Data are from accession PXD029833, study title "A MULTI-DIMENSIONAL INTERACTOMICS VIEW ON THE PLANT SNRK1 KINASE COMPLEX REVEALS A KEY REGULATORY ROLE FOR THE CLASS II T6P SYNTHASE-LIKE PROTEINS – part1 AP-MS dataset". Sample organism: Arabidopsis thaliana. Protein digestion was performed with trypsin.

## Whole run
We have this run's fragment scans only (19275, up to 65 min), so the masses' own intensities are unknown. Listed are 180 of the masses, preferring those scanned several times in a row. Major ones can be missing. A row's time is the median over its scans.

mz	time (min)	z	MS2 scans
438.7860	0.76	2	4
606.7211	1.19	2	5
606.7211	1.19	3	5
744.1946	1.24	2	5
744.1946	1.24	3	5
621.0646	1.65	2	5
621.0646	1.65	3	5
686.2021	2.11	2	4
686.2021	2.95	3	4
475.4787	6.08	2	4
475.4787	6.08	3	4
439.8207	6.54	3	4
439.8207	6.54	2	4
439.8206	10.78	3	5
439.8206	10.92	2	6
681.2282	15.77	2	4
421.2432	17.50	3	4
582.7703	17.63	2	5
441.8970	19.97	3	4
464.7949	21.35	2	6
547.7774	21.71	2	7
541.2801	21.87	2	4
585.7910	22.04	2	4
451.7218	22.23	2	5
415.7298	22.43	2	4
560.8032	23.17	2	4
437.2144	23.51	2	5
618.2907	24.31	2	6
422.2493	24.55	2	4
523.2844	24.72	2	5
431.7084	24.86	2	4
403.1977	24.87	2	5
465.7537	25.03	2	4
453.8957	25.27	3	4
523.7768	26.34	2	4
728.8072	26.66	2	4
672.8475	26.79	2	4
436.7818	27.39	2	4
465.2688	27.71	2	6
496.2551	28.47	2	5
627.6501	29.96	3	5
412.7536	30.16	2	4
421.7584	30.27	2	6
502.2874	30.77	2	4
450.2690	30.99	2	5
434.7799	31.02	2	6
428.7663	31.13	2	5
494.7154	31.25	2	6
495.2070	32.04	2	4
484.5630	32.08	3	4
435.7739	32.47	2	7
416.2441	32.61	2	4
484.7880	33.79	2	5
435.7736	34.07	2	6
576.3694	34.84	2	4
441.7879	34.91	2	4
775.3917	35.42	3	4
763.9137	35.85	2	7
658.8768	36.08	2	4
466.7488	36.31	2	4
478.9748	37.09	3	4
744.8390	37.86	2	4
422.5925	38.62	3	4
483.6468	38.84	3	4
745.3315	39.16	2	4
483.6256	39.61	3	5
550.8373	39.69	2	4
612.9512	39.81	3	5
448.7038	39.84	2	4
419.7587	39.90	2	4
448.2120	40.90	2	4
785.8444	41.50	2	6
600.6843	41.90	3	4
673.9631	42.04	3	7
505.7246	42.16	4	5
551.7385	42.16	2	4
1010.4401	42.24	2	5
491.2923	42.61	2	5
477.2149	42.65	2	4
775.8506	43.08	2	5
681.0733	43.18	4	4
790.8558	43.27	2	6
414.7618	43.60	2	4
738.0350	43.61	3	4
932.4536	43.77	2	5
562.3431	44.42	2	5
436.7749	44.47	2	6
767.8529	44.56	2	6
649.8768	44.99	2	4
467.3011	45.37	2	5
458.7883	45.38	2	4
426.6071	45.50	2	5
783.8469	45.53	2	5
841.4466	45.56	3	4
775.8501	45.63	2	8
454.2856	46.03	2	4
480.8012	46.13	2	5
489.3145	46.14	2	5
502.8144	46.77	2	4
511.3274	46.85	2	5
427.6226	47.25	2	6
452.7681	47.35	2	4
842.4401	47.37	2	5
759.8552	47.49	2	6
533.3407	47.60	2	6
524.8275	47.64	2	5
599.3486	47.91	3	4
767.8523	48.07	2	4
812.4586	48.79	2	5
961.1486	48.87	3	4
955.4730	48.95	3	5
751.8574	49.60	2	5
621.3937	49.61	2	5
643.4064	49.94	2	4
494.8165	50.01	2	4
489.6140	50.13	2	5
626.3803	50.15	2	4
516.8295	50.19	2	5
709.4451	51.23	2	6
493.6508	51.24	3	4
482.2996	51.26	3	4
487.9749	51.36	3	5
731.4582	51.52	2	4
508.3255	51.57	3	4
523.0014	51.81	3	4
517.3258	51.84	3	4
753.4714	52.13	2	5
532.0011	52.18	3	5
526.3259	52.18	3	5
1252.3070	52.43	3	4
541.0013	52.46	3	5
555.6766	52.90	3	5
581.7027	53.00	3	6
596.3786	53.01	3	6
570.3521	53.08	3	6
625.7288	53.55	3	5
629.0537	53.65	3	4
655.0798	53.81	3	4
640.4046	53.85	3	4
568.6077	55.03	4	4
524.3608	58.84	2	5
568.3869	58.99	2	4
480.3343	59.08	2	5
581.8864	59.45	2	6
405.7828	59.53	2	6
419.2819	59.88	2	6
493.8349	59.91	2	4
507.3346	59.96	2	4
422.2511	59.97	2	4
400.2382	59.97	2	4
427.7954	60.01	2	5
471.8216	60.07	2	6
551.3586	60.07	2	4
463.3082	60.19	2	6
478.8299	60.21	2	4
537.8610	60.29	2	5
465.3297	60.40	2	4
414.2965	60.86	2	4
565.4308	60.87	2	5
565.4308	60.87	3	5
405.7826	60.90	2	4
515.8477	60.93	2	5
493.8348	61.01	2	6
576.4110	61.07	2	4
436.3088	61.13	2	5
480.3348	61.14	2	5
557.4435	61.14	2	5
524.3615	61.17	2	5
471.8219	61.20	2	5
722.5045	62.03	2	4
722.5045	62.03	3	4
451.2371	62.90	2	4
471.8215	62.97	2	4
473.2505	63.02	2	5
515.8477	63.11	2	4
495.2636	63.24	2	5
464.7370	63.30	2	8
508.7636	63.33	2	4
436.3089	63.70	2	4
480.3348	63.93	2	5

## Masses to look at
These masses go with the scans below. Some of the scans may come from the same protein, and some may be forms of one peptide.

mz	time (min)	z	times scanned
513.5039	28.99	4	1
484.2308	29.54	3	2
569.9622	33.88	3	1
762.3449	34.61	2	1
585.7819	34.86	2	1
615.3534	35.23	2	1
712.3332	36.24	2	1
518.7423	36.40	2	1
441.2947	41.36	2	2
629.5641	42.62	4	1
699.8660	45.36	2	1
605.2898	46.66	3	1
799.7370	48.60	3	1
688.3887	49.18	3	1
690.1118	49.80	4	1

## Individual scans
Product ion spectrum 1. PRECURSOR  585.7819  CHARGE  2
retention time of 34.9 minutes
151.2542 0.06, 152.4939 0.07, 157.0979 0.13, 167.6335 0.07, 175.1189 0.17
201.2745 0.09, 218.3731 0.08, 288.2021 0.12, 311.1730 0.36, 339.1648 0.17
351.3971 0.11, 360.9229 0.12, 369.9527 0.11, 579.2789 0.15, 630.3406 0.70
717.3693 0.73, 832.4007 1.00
Potential peptides:
1. [Gln->pyro-Glu]-QAGVDSPNMLR (prob. 99%)
From: Ubiquitin-like domain-containing protein (Q9FH07)
Marked peaks: 157.0979 -> int(GV), 175.1189 -> y1, 288.2021 -> y2, 311.1730 -> a4, 339.1648 -> b4, 630.3406 -> y5, 717.3693 -> y6, 832.4007 -> y7

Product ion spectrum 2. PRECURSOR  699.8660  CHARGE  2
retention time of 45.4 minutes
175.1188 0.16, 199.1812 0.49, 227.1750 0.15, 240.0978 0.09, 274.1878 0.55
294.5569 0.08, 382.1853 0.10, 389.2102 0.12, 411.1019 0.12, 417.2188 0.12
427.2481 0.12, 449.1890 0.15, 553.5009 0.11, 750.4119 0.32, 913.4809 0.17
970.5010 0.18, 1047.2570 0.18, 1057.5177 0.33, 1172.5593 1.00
Potential peptides:
1. LLDSGYTFLDVR (prob. 99%)
From: Rhodanese-like domain-containing protein 17 (STR17, F4IPI4)
Marked peaks: 175.1188 -> y1, 199.1812 -> a2, 227.1750 -> b2, 274.1878 -> y2, 389.2102 -> y3, 750.4119 -> y6, 913.4809 -> y7, 970.5010 -> y8, 1057.5177 -> y9, 1172.5593 -> y10

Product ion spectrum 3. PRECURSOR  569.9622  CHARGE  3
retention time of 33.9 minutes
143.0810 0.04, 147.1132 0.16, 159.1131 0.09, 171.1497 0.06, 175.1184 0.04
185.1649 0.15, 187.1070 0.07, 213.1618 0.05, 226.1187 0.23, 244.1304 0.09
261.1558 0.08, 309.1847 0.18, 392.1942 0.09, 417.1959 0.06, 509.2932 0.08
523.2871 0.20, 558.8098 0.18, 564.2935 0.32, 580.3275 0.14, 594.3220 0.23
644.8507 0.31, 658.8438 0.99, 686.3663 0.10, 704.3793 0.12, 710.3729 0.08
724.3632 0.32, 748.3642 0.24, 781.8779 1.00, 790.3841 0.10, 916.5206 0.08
Potential peptides:
1. VIER[Methyl]FEKEAAEMNK (prob. 25%)
2. VIERFEK[Methyl]EAAEMNK (prob. 25%)
3. VIE[Methyl]RFEKEAAEMNK (prob. 15%)
4. VIERFE[Methyl]KEAAEMNK (prob. 15%)
From: Elongation factor 1-alpha 1 (A1, P0DH99)
Marked peaks (best match): 143.0810 -> int(AA), 147.1132 -> y1, 185.1649 -> a2, 213.1618 -> b2, 244.1304 -> y2-NH3, 261.1558 -> y2, 392.1942 -> y3, 523.2871 -> b8²⁺, 558.8098 -> b9²⁺, 564.2935 -> prec-NH3³⁺, 594.3220 -> b10²⁺, 658.8438 -> b11²⁺, 724.3632 -> b12²⁺, 748.3642 -> y12²⁺, 916.5206 -> b7

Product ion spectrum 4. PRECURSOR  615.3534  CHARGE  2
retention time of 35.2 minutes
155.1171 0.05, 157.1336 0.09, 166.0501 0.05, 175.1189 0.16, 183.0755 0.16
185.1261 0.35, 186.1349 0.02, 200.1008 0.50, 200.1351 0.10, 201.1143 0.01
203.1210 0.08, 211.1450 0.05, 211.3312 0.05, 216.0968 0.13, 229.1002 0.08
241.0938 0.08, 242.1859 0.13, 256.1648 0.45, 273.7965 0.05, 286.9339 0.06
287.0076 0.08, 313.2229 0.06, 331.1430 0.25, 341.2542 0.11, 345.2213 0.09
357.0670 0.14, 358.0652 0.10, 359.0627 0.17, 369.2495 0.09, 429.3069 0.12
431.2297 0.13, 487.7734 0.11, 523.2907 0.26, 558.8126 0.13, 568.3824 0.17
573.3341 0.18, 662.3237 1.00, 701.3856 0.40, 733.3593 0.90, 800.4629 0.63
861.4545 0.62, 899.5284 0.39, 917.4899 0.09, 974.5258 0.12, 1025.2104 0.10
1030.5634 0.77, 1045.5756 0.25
Potential peptides:
1. IAALKAPGFGER (prob. 99%)
From: Chaperonin 60 subunit beta 2, chloroplastic (CPN60B2, Q9LJE4)
Marked peaks: 157.1336 -> a2, 175.1189 -> y1, 185.1261 -> b2, 242.1859 -> int(LK), 256.1648 -> b3, 313.2229 -> int(ALK), 341.2542 -> a4, 369.2495 -> b4, 431.2297 -> y8²⁺, 487.7734 -> y9²⁺, 523.2907 -> y10²⁺, 558.8126 -> y11²⁺, 568.3824 -> b6, 662.3237 -> y6, 733.3593 -> y7, 861.4545 -> y8, 974.5258 -> y9, 1045.5756 -> y10

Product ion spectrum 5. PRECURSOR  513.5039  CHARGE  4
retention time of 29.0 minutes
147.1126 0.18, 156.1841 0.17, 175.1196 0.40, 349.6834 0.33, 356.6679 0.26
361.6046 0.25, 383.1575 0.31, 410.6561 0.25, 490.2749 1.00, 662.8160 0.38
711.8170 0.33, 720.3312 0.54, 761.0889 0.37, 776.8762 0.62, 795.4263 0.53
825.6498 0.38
Potential peptides:
1. LQQQLDDDDHLTPAERR with an M+1 precursor (prob. 90%)
From: Uncharacterized protein (AXX17_At1g17580, A0A178WL35)
Marked peaks: 175.1196 -> y1, 490.2749 -> y8²⁺, 662.8160 -> y11²⁺, 720.3312 -> y12²⁺, 776.8762 -> y13²⁺

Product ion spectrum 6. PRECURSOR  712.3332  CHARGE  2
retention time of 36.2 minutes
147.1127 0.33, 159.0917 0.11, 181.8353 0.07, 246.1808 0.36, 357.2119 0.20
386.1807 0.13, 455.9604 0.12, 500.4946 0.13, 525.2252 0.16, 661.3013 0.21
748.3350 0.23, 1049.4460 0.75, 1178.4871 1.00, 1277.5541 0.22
Potential peptides:
1. GGRDQFSWDEVK (prob. 99%)
From: hypothetical protein (At3g52220, A0A384L4L6)
Marked peaks: 147.1127 -> y1, 159.0917 -> immonium W, 246.1808 -> y2, 357.2119 -> y3-H2O, 386.1807 -> b4, 525.2252 -> b9²⁺, 661.3013 -> b6, 748.3350 -> b7, 1049.4460 -> b9, 1178.4871 -> b10, 1277.5541 -> b11

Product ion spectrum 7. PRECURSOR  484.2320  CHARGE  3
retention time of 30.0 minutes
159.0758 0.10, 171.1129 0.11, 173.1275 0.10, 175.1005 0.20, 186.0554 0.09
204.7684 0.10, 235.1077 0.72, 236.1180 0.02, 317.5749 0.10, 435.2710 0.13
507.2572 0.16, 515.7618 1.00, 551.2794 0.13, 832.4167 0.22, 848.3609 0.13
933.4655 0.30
Potential peptides:
1. DFSAPTGEDRLDK (prob. 90%)
From: Microfibril-associated protein-like (MPI7.7, Q9FKN6)
Marked peaks: 159.0758 -> int(SA), 235.1077 -> a2, 507.2572 -> y9-NH3²⁺, 515.7618 -> y9²⁺, 551.2794 -> y10²⁺, 832.4167 -> y7, 933.4655 -> y8

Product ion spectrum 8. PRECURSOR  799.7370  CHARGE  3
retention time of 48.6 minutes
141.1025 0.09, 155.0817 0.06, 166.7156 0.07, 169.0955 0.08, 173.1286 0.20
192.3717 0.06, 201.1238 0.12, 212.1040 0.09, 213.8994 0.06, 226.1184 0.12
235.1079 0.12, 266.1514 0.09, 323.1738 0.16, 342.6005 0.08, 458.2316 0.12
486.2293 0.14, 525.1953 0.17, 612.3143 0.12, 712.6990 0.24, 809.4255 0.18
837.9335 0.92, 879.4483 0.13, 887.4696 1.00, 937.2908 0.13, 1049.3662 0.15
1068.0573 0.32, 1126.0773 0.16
Potential peptides:
1. FDFDVVGHYSRPEVFSLNIR (prob. 90%)
From: Bifunctional nitrilase/nitrile hydratase NIT4 (NIT4, P46011)
Marked peaks: 173.1286 -> int(SL-CO), 201.1238 -> int(SL), 235.1079 -> a2, 525.1953 -> b4, 809.4255 -> y13²⁺, 837.9335 -> y14²⁺, 887.4696 -> y15²⁺, 1068.0573 -> y18²⁺

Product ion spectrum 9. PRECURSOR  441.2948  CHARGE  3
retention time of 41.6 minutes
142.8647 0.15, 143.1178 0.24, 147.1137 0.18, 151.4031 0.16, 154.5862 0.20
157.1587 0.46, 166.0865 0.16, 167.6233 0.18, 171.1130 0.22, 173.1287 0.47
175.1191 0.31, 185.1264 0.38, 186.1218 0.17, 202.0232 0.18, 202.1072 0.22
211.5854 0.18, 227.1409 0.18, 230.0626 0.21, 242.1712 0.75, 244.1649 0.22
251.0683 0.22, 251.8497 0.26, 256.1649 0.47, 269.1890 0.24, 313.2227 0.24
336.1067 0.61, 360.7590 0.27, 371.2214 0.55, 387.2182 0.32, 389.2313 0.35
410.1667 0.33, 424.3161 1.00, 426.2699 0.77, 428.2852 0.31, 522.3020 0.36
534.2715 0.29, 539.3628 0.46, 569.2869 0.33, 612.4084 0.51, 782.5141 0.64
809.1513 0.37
Potential peptides: unknown

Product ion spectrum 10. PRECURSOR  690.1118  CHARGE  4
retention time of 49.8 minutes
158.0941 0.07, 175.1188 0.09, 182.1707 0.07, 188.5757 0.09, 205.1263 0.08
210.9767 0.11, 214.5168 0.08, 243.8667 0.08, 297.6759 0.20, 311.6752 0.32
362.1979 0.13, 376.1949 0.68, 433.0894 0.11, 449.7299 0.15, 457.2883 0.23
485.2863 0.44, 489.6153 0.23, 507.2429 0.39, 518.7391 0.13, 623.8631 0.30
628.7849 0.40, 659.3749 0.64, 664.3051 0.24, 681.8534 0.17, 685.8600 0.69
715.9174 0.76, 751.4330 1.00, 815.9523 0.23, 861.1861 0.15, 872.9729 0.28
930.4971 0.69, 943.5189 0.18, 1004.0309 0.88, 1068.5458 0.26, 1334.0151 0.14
Potential peptides:
1. RTNLHEFDNEALAFRPILGSMLGR (prob. 90%)
From: SUPPRESSOR-OF-WHITE-APRICOT/SURP RNA-binding domain containing protein 1 (SWAP1, O49570)
Marked peaks: 158.0941 -> y1-NH3, 175.1188 -> y1, 311.6752 -> b5²⁺, 376.1949 -> b6²⁺, 449.7299 -> b7²⁺, 457.2883 -> a4, 485.2863 -> b4, 507.2429 -> b8²⁺, 623.8631 -> y11²⁺, 628.7849 -> b10²⁺, 659.3749 -> y12²⁺, 664.3051 -> b11²⁺, 685.8600 -> prec-NH3⁴⁺, 715.9174 -> y13²⁺, 751.4330 -> y14²⁺, 815.9523 -> y15²⁺, 872.9729 -> y16²⁺, 930.4971 -> y17²⁺, 1004.0309 -> y18²⁺, 1068.5458 -> y19²⁺

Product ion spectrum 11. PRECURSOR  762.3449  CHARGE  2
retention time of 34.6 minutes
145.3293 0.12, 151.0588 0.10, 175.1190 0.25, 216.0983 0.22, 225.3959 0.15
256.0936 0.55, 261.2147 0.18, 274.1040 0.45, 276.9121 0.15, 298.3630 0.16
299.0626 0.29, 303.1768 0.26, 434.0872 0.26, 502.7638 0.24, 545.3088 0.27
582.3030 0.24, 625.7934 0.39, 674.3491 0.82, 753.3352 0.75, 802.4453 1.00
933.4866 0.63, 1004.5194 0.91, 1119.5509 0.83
Potential peptides:
1. GSEMDAMKEEIQR (prob. 99%)
From: hypothetical protein (At3g52220, A0A384L4L6)
Marked peaks: 175.1190 -> y1, 256.0936 -> b3-H2O, 274.1040 -> b3, 303.1768 -> y2, 502.7638 -> y8²⁺, 545.3088 -> y4, 625.7934 -> y10²⁺, 674.3491 -> y5, 753.3352 -> prec-H2O²⁺, 802.4453 -> y6, 933.4866 -> y7, 1004.5194 -> y8, 1119.5509 -> y9

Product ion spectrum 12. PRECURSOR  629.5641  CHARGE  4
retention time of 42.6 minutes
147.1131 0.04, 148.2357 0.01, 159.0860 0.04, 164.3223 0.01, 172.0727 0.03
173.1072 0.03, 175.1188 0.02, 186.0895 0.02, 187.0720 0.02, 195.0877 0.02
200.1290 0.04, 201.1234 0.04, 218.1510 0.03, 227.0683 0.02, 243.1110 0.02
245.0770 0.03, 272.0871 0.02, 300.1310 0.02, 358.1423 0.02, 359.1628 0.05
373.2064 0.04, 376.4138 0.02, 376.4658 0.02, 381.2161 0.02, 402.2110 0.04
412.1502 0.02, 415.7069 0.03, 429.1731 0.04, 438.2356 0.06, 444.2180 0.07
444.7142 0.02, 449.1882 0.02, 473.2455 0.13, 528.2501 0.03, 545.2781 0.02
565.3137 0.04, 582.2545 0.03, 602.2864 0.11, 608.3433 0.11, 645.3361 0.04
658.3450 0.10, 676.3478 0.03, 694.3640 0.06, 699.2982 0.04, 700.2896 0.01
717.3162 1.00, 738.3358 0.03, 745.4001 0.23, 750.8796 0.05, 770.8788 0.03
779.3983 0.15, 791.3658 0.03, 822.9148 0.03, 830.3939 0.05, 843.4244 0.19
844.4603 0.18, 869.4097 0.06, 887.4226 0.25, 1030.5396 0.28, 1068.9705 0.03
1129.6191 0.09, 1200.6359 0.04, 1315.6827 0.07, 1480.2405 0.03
Potential peptides:
1. RGSTAEDLGAGNADAVWVHGLGYAK (prob. 99%)
From: hypothetical protein (At3g52220, A0A384L4L6)
Marked peaks: 147.1131 -> y1, 172.0727 -> int(GN), 186.0895 -> int(NA), 187.0720 -> int(AD), 195.0877 -> int(HG), 201.1234 -> y2-NH3, 218.1510 -> y2, 227.0683 -> int(ED-H2O), 243.1110 -> int(AGN), 245.0770 -> int(ED), 300.1310 -> int(GAGN), 359.1628 -> b7²⁺, 373.2064 -> y7²⁺, 381.2161 -> y3, 402.2110 -> b4, 415.7069 -> b8²⁺, 438.2356 -> y4, 444.2180 -> b9²⁺, 473.2455 -> b5, 565.3137 -> y10²⁺, 602.2864 -> b6, 608.3433 -> y6, 658.3450 -> y12²⁺, 699.2982 -> b7-H2O, 700.2896 -> b7-NH3, 717.3162 -> b7, 745.4001 -> y7, 750.8796 -> y14²⁺, 770.8788 -> y15-NH3²⁺, 779.3983 -> y15²⁺, 830.3939 -> b8, 843.4244 -> y17²⁺, 844.4603 -> y8, 869.4097 -> b9-H2O, 887.4226 -> b9, 1030.5396 -> y9, 1129.6191 -> y10, 1200.6359 -> y11, 1315.6827 -> y12

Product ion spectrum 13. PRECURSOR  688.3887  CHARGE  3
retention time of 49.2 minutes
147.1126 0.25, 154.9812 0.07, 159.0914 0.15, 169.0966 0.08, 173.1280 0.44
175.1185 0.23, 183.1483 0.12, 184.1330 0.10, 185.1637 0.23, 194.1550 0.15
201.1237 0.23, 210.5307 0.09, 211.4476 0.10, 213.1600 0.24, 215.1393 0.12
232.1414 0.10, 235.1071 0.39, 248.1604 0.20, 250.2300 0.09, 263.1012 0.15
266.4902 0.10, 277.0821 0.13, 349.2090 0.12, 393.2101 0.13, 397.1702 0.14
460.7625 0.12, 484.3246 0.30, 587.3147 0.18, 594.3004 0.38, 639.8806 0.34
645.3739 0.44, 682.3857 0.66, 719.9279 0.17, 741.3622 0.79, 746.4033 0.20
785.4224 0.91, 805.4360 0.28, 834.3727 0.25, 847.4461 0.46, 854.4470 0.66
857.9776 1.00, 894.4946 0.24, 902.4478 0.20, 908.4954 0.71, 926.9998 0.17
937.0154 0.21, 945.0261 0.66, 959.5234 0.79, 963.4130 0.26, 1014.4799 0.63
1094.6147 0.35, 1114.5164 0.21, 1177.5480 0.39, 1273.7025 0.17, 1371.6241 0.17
Potential peptides:
1. ERGITIDIALWK[Trimethyl]FETTK (prob. 25%)
From: Elongation factor 1-alpha 1 (A1, P0DH99), if the peptide is right
Marked peaks: 147.1126 -> y1, 159.0914 -> immonium W, 248.1604 -> y2, 349.2090 -> y3, 393.2101 -> b7²⁺, 639.8806 -> y10²⁺, 645.3739 -> y16³⁺, 682.3857 -> prec-H2O³⁺, 719.9279 -> b12²⁺, 785.4224 -> b7, 857.9776 -> b14²⁺, 908.4954 -> b15²⁺, 1094.6147 -> y8

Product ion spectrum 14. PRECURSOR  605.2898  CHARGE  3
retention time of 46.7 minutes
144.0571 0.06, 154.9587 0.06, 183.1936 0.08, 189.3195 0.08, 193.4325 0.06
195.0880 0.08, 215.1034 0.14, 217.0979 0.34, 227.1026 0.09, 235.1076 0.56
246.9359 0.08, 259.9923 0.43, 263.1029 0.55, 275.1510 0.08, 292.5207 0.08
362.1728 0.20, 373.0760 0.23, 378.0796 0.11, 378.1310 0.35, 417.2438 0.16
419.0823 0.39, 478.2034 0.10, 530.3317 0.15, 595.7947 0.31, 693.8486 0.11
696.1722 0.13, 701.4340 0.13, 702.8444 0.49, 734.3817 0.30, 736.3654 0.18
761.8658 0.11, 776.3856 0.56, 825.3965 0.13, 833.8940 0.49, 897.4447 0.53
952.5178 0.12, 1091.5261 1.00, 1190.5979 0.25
Potential peptides:
1. FDFDVVGHYSRPEVF (prob. 99%)
From: Bifunctional nitrilase/nitrile hydratase NIT4 (NIT4, P46011)
Marked peaks: 195.0880 -> int(GH), 215.1034 -> int(DV), 227.1026 -> int(PE), 235.1076 -> a2, 263.1029 -> b2, 362.1728 -> int(FDV), 378.1310 -> int(DFD), 595.7947 -> y10²⁺, 693.8486 -> y12-H2O²⁺, 702.8444 -> y12²⁺, 734.3817 -> y6, 776.3856 -> y13²⁺, 825.3965 -> y14-NH3²⁺, 833.8940 -> y14²⁺, 897.4447 -> y7, 1091.5261 -> y9, 1190.5979 -> y10

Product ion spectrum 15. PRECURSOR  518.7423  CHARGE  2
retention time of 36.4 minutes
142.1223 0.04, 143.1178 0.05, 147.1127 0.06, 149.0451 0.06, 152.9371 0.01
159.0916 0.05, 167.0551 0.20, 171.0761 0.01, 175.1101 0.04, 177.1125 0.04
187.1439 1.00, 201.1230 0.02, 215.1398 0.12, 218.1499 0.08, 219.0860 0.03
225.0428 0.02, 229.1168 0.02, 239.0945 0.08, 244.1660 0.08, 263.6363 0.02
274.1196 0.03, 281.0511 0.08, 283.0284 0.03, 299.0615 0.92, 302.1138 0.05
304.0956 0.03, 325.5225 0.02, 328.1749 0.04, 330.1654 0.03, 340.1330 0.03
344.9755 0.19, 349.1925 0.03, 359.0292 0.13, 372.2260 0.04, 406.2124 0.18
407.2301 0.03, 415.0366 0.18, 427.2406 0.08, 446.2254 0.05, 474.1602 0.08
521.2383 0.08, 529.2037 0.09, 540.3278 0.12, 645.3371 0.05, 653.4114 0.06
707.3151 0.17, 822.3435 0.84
Potential peptides:
1. TIDWDGMAK (prob. 99%)
From: ATP synthase subunit d, mitochondrial (At3g52300, Q9FT52)
Marked peaks: 147.1127 -> y1, 159.0916 -> immonium W, 187.1439 -> a2, 201.1230 -> y2-NH3, 215.1398 -> b2, 218.1499 -> y2, 229.1168 -> int(ID), 274.1196 -> int(DW-CO), 302.1138 -> int(DW), 304.0956 -> int(DGM), 330.1654 -> b3, 349.1925 -> y3, 406.2124 -> y4, 474.1602 -> int(DWDG), 521.2383 -> y5, 707.3151 -> y6, 822.3435 -> y7

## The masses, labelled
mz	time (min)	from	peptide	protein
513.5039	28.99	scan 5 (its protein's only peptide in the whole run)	LQQQLDDDDHLTPAERR with an M+1 precursor	Uncharacterized protein (A0A178WL35) (rests on one peptide)
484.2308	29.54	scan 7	DFSAPTGEDRLDK	MPI7.7
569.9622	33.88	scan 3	VIER[Methyl]FEKEAAEMNK (site uncertain)	A1
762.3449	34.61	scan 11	GSEMDAMKEEIQR	hypothetical protein (A0A384L4L6)
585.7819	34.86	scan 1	[Gln->pyro-Glu]-QAGVDSPNMLR	Ubiquitin-like domain-containing protein (Q9FH07)
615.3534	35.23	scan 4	IAALKAPGFGER	CPN60B2
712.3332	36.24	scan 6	GGRDQFSWDEVK	hypothetical protein (A0A384L4L6)
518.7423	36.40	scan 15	TIDWDGMAK	At3g52300
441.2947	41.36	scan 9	no label	-
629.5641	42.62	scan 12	RGSTAEDLGAGNADAVWVHGLGYAK	hypothetical protein (A0A384L4L6)
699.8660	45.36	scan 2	LLDSGYTFLDVR	STR17
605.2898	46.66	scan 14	FDFDVVGHYSRPEVF	NIT4
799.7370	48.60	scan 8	FDFDVVGHYSRPEVFSLNIR	NIT4
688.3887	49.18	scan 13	ERGITIDIALWK[Trimethyl]FETTK (only a guess)	A1, if the peptide is right
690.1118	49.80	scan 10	RTNLHEFDNEALAFRPILGSMLGR	SWAP1

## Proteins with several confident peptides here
- Scans 6, 11 and 12: 3 peptides of hypothetical protein (At3g52220, A0A384L4L6). These scans cover residues 11-22, 59-71 and 110-134 of its 237 residues.
- Scans 8 and 14: 2 peptides of Bifunctional nitrilase/nitrile hydratase NIT4 (NIT4, P46011). These scans cover residues 316-335 of its 355 residues.